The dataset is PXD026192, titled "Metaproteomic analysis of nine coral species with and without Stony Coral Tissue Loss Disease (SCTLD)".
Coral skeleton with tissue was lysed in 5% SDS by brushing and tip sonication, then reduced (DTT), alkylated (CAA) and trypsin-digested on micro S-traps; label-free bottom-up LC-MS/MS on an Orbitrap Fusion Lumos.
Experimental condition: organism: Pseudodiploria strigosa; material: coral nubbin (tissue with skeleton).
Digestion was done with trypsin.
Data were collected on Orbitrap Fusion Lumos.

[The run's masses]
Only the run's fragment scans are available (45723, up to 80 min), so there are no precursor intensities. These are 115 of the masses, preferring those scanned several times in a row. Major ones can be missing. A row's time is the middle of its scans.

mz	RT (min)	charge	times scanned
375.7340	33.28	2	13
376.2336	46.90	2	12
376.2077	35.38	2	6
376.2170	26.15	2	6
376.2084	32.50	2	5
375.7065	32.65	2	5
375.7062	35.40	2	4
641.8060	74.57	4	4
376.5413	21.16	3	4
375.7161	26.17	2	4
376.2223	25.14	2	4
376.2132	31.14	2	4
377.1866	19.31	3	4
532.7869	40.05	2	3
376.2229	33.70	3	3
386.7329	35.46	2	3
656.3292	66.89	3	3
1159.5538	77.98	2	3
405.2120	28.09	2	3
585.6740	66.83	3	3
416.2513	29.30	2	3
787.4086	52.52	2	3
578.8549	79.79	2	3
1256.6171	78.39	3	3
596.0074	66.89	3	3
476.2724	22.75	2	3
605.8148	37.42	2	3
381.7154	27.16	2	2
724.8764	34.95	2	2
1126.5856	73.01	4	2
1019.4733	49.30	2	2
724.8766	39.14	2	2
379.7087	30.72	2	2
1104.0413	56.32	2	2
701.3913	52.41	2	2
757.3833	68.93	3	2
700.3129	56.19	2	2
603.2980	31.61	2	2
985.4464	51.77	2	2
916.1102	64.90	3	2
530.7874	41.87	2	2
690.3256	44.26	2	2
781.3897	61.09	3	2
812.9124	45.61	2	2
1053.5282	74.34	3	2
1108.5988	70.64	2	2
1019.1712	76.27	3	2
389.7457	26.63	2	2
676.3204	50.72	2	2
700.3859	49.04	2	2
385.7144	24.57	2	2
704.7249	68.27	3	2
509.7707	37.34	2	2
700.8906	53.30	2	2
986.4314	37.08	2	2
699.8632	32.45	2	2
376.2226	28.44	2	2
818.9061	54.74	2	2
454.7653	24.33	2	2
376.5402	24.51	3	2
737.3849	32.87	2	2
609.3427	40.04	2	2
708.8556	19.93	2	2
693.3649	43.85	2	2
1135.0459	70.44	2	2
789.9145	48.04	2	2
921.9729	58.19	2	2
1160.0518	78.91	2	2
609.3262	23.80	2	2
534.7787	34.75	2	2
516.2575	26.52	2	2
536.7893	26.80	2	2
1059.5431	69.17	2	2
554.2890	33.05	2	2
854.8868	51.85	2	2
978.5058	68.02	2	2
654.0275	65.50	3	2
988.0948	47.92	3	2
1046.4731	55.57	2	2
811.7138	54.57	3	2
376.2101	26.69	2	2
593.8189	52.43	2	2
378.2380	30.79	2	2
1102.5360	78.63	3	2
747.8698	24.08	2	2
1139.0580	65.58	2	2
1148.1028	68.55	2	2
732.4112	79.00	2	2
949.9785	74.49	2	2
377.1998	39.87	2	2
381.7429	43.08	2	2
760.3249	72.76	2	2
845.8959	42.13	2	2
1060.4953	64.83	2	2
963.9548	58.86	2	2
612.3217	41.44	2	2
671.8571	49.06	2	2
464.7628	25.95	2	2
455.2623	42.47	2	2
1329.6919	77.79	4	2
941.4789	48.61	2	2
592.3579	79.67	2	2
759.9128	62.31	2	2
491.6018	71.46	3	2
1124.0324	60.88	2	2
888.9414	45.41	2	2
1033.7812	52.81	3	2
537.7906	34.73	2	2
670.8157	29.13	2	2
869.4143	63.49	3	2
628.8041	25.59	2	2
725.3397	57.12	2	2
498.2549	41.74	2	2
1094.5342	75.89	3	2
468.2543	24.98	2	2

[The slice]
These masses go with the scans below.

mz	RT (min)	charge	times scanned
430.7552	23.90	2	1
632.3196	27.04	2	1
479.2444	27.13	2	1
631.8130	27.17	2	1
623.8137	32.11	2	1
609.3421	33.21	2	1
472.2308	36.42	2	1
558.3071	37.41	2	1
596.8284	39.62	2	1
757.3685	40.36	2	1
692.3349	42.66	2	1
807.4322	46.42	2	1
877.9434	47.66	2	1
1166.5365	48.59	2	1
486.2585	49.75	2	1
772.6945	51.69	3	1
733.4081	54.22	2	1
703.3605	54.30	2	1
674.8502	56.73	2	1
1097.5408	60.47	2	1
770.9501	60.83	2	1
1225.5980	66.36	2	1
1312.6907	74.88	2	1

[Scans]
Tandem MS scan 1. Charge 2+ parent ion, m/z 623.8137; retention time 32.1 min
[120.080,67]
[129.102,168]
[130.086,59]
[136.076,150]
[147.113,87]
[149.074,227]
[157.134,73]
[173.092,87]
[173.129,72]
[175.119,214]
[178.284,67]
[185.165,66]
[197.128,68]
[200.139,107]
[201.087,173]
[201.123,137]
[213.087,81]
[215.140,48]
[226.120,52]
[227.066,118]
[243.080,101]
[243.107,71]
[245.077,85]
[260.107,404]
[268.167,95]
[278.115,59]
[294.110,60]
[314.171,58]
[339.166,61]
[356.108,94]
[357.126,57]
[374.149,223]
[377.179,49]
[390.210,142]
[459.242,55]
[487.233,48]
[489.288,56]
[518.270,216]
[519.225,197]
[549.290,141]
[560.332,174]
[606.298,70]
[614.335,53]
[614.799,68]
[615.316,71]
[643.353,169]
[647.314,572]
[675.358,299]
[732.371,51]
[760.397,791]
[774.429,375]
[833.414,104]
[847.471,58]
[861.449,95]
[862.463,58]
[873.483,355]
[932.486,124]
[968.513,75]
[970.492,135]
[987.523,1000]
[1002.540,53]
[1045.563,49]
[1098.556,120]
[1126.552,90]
Proposed sequence: MQNLLEQSQR 99%
Interpreted peaks:
ion	m/z
y1	175.119
b2-NH3	243.080
int. QN	243.107
b2	260.107
b3-NH3	357.126
b3	374.149
y3	390.210
a4	459.242
b4	487.233
y4	518.270
y9-H2O 2+	549.290
y5	647.314
y6	760.397
y7	873.483
y8-NH3	970.492
y8	987.523
y9-NH3	1098.556

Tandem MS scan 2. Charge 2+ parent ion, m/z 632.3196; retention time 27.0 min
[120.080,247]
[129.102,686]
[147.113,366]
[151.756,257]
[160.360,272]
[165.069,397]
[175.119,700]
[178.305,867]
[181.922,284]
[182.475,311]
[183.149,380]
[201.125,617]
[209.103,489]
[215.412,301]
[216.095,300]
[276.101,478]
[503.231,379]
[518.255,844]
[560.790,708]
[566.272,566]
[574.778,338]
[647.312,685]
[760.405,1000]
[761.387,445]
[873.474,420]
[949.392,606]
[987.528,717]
Proposed sequence: M[+15.9949]QNLLEQSQR picked at isotope +1 90%
Interpreted peaks:
ion	m/z
y1	175.119
b2	276.101
b4	503.231
y5	647.312
y6	760.405
y7	873.474
y8	987.528

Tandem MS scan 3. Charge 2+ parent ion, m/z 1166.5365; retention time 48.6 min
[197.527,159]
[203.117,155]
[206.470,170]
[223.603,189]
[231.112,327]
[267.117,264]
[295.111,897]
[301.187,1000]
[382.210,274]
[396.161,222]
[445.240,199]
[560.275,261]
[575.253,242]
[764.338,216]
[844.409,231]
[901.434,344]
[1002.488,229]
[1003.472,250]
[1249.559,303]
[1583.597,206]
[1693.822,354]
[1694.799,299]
Proposed sequence: M[+15.9949]FTDQPGVQFYTGNGLDGSPGK 90%
Interpreted peaks:
ion	m/z
b2-CH4SO	231.112
a2	267.117
b2	295.111
y3	301.187
int. QPGV	382.210
b3	396.161
y5	445.240
y6	560.275
y9	844.409
y10	901.434
y11	1002.488
y17	1693.822

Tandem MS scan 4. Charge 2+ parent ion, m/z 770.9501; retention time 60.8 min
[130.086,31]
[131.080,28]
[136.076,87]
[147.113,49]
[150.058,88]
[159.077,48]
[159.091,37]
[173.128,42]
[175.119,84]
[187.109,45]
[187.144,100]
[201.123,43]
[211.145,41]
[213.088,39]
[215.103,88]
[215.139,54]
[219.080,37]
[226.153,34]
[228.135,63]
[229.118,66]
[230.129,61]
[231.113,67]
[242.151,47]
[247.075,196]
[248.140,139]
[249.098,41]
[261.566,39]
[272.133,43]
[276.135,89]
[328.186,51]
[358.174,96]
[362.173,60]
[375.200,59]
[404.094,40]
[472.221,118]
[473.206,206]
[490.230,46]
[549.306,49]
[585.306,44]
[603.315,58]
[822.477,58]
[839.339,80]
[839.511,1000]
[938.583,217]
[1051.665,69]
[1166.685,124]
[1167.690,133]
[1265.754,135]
Proposed sequence: QFVDLVPGIVQAVR 90%
Interpreted peaks:
ion	m/z
y1	175.119
int. VD-CO	187.109
int. DL-CO	201.123
int. VD	215.103
int. VQ	228.135
int. DL	229.118
a2	248.140
b2	276.135
int. VDL	328.186
b3-NH3	358.174
int. FVD	362.173
b3	375.200
b4-H2O	472.221
b4-NH3	473.206
b4	490.230
b5-H2O	585.306
b5	603.315
y8-NH3	822.477
y8	839.511
y9	938.583
y10	1051.665
y11	1166.685
y11 iso1	1167.690
y12	1265.754

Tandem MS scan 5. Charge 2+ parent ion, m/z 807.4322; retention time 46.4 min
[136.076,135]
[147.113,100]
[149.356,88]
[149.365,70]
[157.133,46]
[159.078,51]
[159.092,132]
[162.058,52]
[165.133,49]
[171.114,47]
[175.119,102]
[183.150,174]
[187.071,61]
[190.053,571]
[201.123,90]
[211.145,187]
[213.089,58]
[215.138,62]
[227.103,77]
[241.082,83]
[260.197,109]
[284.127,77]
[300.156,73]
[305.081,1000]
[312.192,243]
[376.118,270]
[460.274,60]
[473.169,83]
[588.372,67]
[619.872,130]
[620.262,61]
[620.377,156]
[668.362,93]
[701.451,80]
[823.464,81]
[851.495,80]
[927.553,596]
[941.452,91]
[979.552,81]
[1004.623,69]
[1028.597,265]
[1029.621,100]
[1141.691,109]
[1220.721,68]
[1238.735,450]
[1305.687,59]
Proposed sequence: [+42.0106]-M[+15.9949]DAPLTPELKAELK 99%
Interpreted peaks:
ion	m/z
y1	147.113
int. DA-CO	159.078
a1	162.058
int. PL-CO	183.150
int. DA	187.071
b1	190.053
int. PL	211.145
int. LT	215.138
int. PE	227.103
b2-CH4SO	241.082
y2	260.197
int. DAP	284.127
b2	305.081
int. PLT	312.192
b3	376.118
y4	460.274
b4	473.169
y5	588.372
y11 2+	619.872
y11 2+ iso1	620.377
int. PELKAE	668.362
y6	701.451
y8	927.553
y9	1028.597
y10	1141.691
y11-H2O	1220.721
y11	1238.735

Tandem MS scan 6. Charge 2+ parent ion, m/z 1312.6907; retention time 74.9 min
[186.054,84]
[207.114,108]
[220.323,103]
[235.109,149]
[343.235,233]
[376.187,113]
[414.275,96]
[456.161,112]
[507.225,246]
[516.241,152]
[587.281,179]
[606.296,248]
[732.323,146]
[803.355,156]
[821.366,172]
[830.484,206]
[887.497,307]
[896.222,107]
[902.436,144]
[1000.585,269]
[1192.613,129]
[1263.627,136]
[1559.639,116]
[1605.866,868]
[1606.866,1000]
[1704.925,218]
Proposed sequence: SFLDAASEVVPFFDVLGPTAFAPVK 90%
Interpreted peaks:
ion	m/z
a2	207.114
b2	235.109
y3	343.235
int. FLD	376.187
y4	414.275
int. PFFD	507.225
b5-H2O	516.241
b6-H2O	587.281
int. PFFDV	606.296
b8-H2O	803.355
b8	821.366
y8	830.484
y9	887.497
b9-H2O	902.436
y10	1000.585
b12	1263.627
y15	1605.866
y15 iso1	1606.866
y16	1704.925

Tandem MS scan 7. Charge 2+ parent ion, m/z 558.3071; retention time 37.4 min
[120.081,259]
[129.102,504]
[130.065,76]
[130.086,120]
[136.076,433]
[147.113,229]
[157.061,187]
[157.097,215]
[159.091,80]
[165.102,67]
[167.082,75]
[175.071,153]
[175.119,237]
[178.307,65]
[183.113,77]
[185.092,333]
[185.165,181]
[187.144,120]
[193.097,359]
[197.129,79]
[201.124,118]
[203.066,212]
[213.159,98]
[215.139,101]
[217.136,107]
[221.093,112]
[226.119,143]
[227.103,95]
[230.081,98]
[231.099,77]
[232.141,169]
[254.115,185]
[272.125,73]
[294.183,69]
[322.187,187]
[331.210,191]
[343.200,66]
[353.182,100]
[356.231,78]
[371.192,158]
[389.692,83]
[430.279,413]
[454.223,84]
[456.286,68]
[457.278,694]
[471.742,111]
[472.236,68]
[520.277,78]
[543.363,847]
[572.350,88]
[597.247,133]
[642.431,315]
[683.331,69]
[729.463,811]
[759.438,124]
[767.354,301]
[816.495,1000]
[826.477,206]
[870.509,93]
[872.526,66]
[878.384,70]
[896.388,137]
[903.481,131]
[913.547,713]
Proposed sequence: SDPSSVLVVGR 99%
Interpreted peaks:
ion	m/z
int. VG-CO	129.102
int. VG	157.097
int. PS-H2O	167.082
a2	175.071
y1	175.119
int. PS	185.092
int. VL-CO	185.165
b2	203.066
int. VL	213.159
y2	232.141
a3	272.125
y3	331.210
y7-H2O 2+	356.231
int. PSSV	371.192
y4	430.279
y9 2+	457.278
y5	543.363
y6	642.431
y7	729.463
y8	816.495
y9	913.547

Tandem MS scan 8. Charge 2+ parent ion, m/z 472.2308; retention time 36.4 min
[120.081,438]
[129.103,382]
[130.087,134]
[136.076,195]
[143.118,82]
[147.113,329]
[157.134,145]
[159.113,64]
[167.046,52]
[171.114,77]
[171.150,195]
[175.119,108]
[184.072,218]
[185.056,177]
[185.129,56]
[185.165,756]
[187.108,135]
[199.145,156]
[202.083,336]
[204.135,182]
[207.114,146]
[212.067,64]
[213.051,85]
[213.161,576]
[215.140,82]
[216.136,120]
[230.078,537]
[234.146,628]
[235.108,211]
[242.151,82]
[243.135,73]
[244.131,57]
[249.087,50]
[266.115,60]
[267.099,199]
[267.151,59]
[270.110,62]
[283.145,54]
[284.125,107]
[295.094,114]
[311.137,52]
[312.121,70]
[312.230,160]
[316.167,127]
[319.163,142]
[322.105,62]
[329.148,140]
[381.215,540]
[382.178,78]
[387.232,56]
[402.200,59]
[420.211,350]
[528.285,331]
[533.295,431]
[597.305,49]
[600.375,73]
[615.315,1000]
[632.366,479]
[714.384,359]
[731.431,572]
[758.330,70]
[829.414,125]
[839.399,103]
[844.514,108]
Proposed sequence: NDVSFFSK 99%
Interpreted peaks:
ion	m/z
F immonium	120.081
y1-H2O	129.103
y1-NH3	130.087
y1	147.113
int. VS-CO	159.113
int. VS	187.108
a2	202.083
int. SF-CO	207.114
b2-H2O	212.067
b2-NH3	213.051
y2-H2O	216.136
b2	230.078
y2	234.146
int. SF	235.108
b3-H2O	311.137
b3-NH3	312.121
b3	329.148
y3	381.215
int. SFF	382.178
y4	528.285
y5-H2O	597.305
y5	615.315
y6	714.384
y7	829.414

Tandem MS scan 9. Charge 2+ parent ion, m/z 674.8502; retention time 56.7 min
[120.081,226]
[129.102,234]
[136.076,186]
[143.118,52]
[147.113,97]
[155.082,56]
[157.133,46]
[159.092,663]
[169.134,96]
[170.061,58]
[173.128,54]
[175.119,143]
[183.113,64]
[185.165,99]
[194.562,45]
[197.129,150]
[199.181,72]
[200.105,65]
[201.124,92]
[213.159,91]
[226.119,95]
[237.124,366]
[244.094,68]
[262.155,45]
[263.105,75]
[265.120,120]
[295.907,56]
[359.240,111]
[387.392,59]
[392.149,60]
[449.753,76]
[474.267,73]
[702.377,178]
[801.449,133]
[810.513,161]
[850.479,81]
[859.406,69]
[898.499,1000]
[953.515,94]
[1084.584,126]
Proposed sequence: TYWPVIDDALR 99%
Interpreted peaks:
ion	m/z
Y immonium	136.076
W immonium	159.092
int. PV-CO	169.134
y1	175.119
int. VI-CO	185.165
int. PV	197.129
int. VI	213.159
a2	237.124
b2	265.120
y3	359.240
y8 2+	449.753
y4	474.267
y6	702.377
y7	801.449
y8	898.499
y9	1084.584

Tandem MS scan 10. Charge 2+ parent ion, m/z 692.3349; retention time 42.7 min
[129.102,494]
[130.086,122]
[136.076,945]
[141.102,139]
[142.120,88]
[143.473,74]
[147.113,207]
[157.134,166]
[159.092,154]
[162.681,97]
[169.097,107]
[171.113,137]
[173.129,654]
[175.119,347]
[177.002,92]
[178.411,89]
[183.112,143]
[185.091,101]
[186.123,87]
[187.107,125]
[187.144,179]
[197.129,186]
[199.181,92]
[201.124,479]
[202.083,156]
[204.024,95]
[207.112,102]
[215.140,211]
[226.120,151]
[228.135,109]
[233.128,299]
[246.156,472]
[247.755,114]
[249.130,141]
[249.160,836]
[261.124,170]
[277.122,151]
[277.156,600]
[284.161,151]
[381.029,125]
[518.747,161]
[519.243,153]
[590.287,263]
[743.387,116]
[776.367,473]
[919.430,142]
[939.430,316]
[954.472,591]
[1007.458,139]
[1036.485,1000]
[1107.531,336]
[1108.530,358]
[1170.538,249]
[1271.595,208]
Proposed sequence: LYAPYWQTDAR 90%
Interpreted peaks:
ion	m/z
Y immonium	136.076
int. AP-CO	141.102
W immonium	159.092
int. AP	169.097
y1	175.119
int. PY-CO	233.128
y2	246.156
a2	249.160
int. PY	261.124
b2	277.156
y8 2+	518.747
y5	590.287
y6	776.367
y7	939.430
y8	1036.485
y9	1107.531
y9 iso1	1108.530

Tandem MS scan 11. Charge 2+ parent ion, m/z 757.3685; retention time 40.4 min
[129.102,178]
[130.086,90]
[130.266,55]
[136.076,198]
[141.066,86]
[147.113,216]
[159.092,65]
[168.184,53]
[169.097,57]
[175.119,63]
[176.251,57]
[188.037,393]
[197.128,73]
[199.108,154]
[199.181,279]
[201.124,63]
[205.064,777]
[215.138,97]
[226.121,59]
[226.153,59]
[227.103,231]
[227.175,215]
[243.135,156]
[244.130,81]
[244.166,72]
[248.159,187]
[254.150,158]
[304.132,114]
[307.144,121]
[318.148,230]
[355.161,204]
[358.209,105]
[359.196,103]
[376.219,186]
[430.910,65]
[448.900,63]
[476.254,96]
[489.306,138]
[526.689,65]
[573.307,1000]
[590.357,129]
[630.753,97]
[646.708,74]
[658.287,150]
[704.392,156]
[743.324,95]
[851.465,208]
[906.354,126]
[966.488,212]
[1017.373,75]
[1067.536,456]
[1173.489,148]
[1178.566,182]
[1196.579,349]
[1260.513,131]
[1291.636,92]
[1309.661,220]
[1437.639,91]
Proposed sequence: GM[+15.9949]LETN[+0.9840]FNTLQTK 99%
Interpreted peaks:
ion	m/z
y1-H2O	129.102
y1-NH3	130.086
b2-CH4SO	141.066
y1	147.113
int. TL-H2O	197.128
b2	205.064
int. TL	215.138
int. LE	243.135
y2	248.159
b3-CH4SO	254.150
b3	318.148
y3-H2O	358.209
y3-NH3	359.196
y3	376.219
int. FNTL	476.254
y4	489.306
y6	704.392
y7	851.465
y8	966.488
y9	1067.536
y10-H2O	1178.566
y10	1196.579
y11	1309.661

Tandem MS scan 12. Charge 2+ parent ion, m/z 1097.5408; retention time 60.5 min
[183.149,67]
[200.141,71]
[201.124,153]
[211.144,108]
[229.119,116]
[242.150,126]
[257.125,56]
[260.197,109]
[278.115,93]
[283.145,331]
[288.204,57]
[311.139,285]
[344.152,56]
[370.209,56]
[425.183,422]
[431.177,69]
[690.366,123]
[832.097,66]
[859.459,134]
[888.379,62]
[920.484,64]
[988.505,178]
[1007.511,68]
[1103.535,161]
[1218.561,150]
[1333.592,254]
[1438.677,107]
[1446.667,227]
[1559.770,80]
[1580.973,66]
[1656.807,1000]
Proposed sequence: FYNIPIIDDDEGQAVSELR 99%
Interpreted peaks:
ion	m/z
int. IP-CO	183.149
int. ID-CO	201.124
int. IP	211.144
int. ID	229.119
int. GQA	257.125
int. YN	278.115
a2	283.145
y2	288.204
b2	311.139
b3	425.183
y8	859.459
y9	988.505
y10	1103.535
y11	1218.561
y12	1333.592
y13	1446.667
y14	1559.770
y15	1656.807

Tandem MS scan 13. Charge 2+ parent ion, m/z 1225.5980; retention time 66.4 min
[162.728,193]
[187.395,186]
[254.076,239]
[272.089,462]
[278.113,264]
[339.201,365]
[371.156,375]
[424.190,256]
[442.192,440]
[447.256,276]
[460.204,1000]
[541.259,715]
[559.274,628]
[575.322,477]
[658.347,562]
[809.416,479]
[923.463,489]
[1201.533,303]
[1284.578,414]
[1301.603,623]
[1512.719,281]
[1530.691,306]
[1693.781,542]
Proposed sequence: DSSVAVVVYDITN[+0.9840]YNSFQQTAK 60%; else DSSVAVVVYDITNYN[+0.9840]SFQQTAK 5%
Interpreted peaks (best match):
ion	m/z
b3-H2O	272.089
int. YN	278.113
b4-H2O	371.156
b5-H2O	442.192
y4	447.256
b5	460.204
b6-H2O	541.259
b6	559.274
y5	575.322
b7	658.347
y7	809.416
y8	923.463
y10	1201.533
y11-H2O	1284.578
y13-H2O	1512.719
y13	1530.691
y14	1693.781

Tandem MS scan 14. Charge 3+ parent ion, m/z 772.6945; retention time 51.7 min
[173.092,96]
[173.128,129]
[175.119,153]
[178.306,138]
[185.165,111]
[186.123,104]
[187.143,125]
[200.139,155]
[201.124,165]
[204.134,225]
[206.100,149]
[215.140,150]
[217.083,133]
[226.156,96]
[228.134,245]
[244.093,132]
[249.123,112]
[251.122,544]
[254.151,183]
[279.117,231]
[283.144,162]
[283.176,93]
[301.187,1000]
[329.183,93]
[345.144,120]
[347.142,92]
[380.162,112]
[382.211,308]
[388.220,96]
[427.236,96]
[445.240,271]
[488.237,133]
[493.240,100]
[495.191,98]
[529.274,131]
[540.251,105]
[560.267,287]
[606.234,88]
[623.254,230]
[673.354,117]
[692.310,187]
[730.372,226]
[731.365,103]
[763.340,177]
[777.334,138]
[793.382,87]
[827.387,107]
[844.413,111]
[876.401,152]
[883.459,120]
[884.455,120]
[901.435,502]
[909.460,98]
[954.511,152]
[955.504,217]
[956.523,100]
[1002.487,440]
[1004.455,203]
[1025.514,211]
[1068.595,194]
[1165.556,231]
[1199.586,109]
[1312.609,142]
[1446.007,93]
Compared with scan 3, this peptide measures about 16.00 Da lighter. Shared peaks include that scan's y3, y5, y6, y9, y10 and y11. Moved by the same mass: that scan's b2 to 279.117, b3 to 380.162.
Proposed sequence: MFTDQPGVQFYTGNGLDGSPGK 99%
Interpreted peaks:
ion	m/z
y2-H2O	186.123
int. VQ-CO	200.139
y2	204.134
int. TD	217.083
int. VQ	228.134
int. DQ	244.093
int. FT	249.123
a2	251.122
int. PGV	254.151
b2	279.117
y3-H2O	283.176
y3	301.187
int. TDQ	345.144
b3	380.162
int. QPGV	382.211
y4	388.220
y5-H2O	427.236
y5	445.240
y11-NH3 2+	493.240
b4	495.191
int. PGVQF	529.274
y6	560.267
b5-NH3	606.234
b5	623.254
y7	673.354
y8	730.372
b7	777.334
y9-NH3	827.387
y9	844.413
b8	876.401
y10	901.435
y11	1002.487
b9	1004.455
y12	1165.556
y13	1312.609

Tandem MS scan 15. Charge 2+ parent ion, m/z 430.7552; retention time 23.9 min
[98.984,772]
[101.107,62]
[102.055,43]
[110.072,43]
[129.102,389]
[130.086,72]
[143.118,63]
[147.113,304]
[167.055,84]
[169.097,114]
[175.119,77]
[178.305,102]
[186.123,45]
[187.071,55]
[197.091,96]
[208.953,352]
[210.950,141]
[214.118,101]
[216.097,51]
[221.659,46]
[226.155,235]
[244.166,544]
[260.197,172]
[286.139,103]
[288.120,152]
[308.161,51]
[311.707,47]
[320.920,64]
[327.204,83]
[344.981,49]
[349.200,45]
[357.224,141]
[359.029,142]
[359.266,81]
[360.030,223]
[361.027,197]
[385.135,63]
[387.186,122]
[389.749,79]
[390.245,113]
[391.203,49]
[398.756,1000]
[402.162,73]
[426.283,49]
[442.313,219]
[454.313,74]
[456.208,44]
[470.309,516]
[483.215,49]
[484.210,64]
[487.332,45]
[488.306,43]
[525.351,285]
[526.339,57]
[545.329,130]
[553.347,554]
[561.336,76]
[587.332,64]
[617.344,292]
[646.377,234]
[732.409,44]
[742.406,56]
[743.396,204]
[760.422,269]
Proposed sequence: VNTGEVIK picked at isotope +1 90%
Interpreted peaks:
ion	m/z
K immonium	101.107
E immonium	102.055
y1-H2O	129.102
y1-NH3	130.086
y1	147.113
a2	186.123
b2-NH3	197.091
b2	214.118
y2	260.197
y3	359.266
b5-H2O	483.215
y4	488.306
y5	545.329
y6	646.377
y7-H2O	742.406
y7-NH3	743.396
y7	760.422

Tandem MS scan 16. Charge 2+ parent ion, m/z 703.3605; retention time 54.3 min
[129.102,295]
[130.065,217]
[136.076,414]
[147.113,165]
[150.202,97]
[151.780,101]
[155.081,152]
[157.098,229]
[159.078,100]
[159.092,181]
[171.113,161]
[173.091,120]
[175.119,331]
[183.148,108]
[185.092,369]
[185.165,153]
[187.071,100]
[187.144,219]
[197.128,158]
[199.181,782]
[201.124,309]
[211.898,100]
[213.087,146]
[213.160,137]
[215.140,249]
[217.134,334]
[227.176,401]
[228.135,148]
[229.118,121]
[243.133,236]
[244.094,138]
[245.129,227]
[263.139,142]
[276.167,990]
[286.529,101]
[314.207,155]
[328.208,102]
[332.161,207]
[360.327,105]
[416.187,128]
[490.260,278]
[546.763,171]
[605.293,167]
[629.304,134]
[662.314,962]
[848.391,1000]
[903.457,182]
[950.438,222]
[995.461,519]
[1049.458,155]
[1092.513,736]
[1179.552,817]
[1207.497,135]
Proposed sequence: LISPFWGDVDTR 99%
Interpreted peaks:
ion	m/z
int. SP-CO	157.098
W immonium	159.092
y1	175.119
int. SP	185.092
a2	199.181
int. IS	201.124
int. PF-CO	217.134
b2	227.176
int. PF	245.129
y2	276.167
b3	314.207
int. SPF	332.161
y7-NH3 2+	416.187
y4	490.260
y9 2+	546.763
y5	605.293
y6	662.314
y7	848.391
y8	995.461
y9	1092.513
y10	1179.552

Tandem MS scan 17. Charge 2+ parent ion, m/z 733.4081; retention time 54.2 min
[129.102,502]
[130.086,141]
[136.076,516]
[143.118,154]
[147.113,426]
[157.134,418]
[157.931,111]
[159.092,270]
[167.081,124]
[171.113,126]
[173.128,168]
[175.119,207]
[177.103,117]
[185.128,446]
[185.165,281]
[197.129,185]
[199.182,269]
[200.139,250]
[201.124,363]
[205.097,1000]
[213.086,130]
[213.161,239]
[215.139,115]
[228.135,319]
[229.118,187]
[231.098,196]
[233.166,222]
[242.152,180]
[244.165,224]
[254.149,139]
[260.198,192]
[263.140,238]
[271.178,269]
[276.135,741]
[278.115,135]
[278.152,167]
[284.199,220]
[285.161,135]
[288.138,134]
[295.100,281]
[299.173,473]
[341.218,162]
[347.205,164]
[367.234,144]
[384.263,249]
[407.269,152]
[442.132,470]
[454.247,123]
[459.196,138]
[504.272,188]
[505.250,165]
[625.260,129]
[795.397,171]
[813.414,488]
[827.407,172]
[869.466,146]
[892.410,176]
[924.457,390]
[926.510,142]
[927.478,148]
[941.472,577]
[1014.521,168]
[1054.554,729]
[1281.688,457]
Proposed sequence: LAGGLLQENYFLK 99%
Interpreted peaks:
ion	m/z
y1-H2O	129.102
y1-NH3	130.086
Y immonium	136.076
y1	147.113
a2	157.134
b2	185.128
int. GGL	228.135
b3	242.152
y2	260.198
a4	271.178
int. GLL	284.199
b4	299.173
int. GGLL	341.218
y3	407.269
y6-H2O	795.397
y6	813.414
y7-NH3	924.457
y7	941.472
y8	1054.554
y11	1281.688

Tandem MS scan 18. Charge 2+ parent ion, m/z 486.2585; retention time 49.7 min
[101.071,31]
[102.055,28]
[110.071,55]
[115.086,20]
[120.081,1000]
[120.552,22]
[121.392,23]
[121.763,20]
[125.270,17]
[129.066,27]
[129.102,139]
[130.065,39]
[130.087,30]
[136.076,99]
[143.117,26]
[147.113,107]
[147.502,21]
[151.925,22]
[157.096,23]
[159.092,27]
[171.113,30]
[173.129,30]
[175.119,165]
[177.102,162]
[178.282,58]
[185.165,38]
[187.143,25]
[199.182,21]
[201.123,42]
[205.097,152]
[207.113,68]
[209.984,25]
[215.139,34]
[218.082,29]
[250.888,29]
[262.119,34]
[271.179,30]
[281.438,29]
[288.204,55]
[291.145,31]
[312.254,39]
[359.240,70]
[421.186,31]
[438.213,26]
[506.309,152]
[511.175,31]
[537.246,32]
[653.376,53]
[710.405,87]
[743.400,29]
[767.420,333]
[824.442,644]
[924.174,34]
Proposed sequence: FGGGFFAIR 99%
Interpreted peaks:
ion	m/z
F immonium	120.081
y1	175.119
a2	177.102
b2	205.097
b3	262.119
y2-NH3	271.179
y2	288.204
y3	359.240
y4	506.309
y5	653.376
y6	710.405
y7	767.420
y8	824.442

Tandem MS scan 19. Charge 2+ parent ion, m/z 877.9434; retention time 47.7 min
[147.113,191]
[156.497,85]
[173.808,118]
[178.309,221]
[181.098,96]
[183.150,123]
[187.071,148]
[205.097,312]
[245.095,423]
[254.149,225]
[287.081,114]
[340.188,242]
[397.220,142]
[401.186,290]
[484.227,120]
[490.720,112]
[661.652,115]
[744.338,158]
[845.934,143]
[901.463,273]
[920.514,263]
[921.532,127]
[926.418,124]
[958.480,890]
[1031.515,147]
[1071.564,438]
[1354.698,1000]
Proposed sequence: VGPM[+15.9949]PWLGPQTEDAIK 90%
Interpreted peaks:
ion	m/z
y1	147.113
int. DA	187.071
int. PM[+15.9949]	245.095
b3	254.149
int. PWL	397.220
b4	401.186
y8	901.463
y9	958.480
y10	1071.564
y12	1354.698

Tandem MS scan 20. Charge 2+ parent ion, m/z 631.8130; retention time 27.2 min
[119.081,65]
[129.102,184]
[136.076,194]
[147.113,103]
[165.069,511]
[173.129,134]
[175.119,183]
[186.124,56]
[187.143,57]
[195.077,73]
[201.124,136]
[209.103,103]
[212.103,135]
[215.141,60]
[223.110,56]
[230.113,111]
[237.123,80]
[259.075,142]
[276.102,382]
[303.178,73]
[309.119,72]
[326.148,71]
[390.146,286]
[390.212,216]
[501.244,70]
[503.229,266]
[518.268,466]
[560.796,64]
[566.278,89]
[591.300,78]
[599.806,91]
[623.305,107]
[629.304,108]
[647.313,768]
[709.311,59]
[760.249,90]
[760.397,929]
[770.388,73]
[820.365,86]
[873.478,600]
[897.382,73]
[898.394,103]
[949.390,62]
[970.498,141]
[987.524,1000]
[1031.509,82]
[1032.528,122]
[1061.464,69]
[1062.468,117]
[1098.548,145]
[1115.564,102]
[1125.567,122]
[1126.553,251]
Relative to scan 1, this peptide measures about 16.00 Da heavier. Recurring here: scan 1's y1, y3, y4, y5, y6, y7 and y8. Shifted by that mass: scan 1's b2 to 276.102, b3 to 390.146, b4 to 503.229.
Proposed sequence: M[+15.9949]QNLLEQSQR 99%
Interpreted peaks:
ion	m/z
y1	175.119
b2-CH4SO	212.103
b2-NH3	259.075
b2	276.102
y2	303.178
b3-CH4SO	326.148
b3	390.146
y3	390.212
y4-NH3	501.244
b4	503.229
y4	518.268
prec-NH3 2+	623.305
y5-H2O	629.304
y5	647.313
y6	760.397
y7	873.478
y8-NH3	970.498
y8	987.524
y9-NH3	1098.548

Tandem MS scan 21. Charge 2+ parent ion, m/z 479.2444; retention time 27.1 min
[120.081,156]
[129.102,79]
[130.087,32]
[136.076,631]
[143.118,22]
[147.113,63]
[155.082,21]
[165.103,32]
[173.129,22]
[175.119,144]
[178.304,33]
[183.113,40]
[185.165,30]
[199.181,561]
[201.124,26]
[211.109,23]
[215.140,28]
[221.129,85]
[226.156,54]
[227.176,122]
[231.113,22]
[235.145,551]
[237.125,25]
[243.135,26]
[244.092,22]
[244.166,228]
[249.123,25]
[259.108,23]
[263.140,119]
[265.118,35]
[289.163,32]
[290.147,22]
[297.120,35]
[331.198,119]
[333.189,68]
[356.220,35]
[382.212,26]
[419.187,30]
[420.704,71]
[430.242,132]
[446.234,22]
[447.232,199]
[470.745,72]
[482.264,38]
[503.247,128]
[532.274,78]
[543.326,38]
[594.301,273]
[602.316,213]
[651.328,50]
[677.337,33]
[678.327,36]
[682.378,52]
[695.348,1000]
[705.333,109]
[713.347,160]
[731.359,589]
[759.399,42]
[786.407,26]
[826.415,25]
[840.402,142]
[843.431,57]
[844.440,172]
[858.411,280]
Proposed sequence: VYTFNSAR 99%
Interpreted peaks:
ion	m/z
F immonium	120.081
Y immonium	136.076
y1	175.119
int. TF-CO	221.129
int. TF-H2O	231.113
a2	235.145
int. YT-CO	237.125
int. TF	249.123
b2	263.140
int. YT	265.118
y3	333.189
y7-H2O 2+	420.704
y4	447.232
y5	594.301
y6-H2O	677.337
y6-NH3	678.327
y6	695.348
y7-H2O	840.402
y7	858.411

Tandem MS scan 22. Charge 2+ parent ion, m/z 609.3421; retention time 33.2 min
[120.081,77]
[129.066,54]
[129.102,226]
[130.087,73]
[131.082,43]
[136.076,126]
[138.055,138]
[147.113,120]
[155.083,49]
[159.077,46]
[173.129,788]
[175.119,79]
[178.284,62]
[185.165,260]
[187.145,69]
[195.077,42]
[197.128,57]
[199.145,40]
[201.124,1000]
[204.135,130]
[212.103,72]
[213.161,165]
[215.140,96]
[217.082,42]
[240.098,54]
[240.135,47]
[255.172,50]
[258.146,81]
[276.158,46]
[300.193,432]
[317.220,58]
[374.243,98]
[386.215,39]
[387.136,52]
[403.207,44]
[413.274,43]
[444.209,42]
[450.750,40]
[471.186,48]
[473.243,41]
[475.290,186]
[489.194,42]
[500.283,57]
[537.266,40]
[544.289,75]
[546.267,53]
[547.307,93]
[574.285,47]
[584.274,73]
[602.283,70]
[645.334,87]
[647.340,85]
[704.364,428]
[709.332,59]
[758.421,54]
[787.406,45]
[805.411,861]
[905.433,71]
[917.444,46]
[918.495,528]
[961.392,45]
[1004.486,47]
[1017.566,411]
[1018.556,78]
Proposed sequence: TVVITGGESGLGK 99%
Interpreted peaks:
ion	m/z
y1-H2O	129.102
y1-NH3	130.087
int. TG-CO	131.082
y1	147.113
int. TG	159.077
a2	173.129
int. VI-CO	185.165
int. IT-CO	187.145
int. IT-H2O	197.128
int. VV	199.145
b2	201.124
y2	204.135
int. VI	213.161
int. IT	215.140
int. ES	217.082
int. SGL-H2O	240.135
int. SGL	258.146
b3	300.193
y3	317.220
y4	374.243
y9 2+	403.207
b4	413.274
y10-H2O 2+	450.750
y11-H2O 2+	500.283
y7	647.340
y8	704.364
y9-H2O	787.406
y9	805.411
y10	918.495
y11	1017.566

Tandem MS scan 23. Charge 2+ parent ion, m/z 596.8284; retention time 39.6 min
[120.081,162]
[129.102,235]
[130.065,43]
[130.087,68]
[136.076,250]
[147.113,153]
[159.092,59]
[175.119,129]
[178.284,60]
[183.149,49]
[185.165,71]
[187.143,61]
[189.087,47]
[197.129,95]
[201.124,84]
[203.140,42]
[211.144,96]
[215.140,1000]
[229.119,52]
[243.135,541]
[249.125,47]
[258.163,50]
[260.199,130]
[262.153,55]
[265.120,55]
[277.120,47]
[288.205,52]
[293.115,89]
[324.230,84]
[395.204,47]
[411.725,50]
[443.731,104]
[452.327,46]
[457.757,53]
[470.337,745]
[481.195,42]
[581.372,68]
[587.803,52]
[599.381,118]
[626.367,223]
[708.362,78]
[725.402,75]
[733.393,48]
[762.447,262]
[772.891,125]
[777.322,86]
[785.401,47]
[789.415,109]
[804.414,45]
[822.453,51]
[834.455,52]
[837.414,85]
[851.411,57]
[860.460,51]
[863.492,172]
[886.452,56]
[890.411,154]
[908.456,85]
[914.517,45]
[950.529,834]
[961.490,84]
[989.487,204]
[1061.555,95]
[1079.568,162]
Proposed sequence: LESTYEPLLK 99%
Interpreted peaks:
ion	m/z
y1-H2O	129.102
y1-NH3	130.087
Y immonium	136.076
y1	147.113
int. PL-CO	183.149
int. ST	189.087
int. PL	211.144
a2	215.140
b2	243.135
y2	260.199
int. TY	265.120
int. YE	293.115
int. PLL	324.230
y4-H2O	452.327
y4	470.337
int. ESTY	481.195
y5-H2O	581.372
y5	599.381
y6	762.447
y7	863.492
y8	950.529
y9-H2O	1061.555
y9	1079.568

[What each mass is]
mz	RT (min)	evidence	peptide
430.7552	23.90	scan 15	VNTGEVIK picked at isotope +1
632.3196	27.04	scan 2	M[+15.9949]QNLLEQSQR picked at isotope +1
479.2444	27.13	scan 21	VYTFNSAR
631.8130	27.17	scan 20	M[+15.9949]QNLLEQSQR
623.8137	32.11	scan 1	MQNLLEQSQR
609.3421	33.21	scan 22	TVVITGGESGLGK
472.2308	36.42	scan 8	NDVSFFSK
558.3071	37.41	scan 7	SDPSSVLVVGR
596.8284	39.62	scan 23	LESTYEPLLK
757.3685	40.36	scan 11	GM[+15.9949]LETN[+0.9840]FNTLQTK
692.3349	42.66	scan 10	LYAPYWQTDAR
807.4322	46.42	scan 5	[+42.0106]-M[+15.9949]DAPLTPELKAELK
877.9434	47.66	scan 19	VGPM[+15.9949]PWLGPQTEDAIK
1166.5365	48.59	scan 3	M[+15.9949]FTDQPGVQFYTGNGLDGSPGK
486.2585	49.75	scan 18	FGGGFFAIR
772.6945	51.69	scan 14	MFTDQPGVQFYTGNGLDGSPGK
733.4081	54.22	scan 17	LAGGLLQENYFLK
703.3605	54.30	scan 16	LISPFWGDVDTR
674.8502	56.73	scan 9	TYWPVIDDALR
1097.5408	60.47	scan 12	FYNIPIIDDDEGQAVSELR
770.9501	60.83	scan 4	QFVDLVPGIVQAVR
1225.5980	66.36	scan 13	DSSVAVVVYDITN[+0.9840]YNSFQQTAK (uncertain)
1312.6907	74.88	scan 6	SFLDAASEVVPFFDVLGPTAFAPVK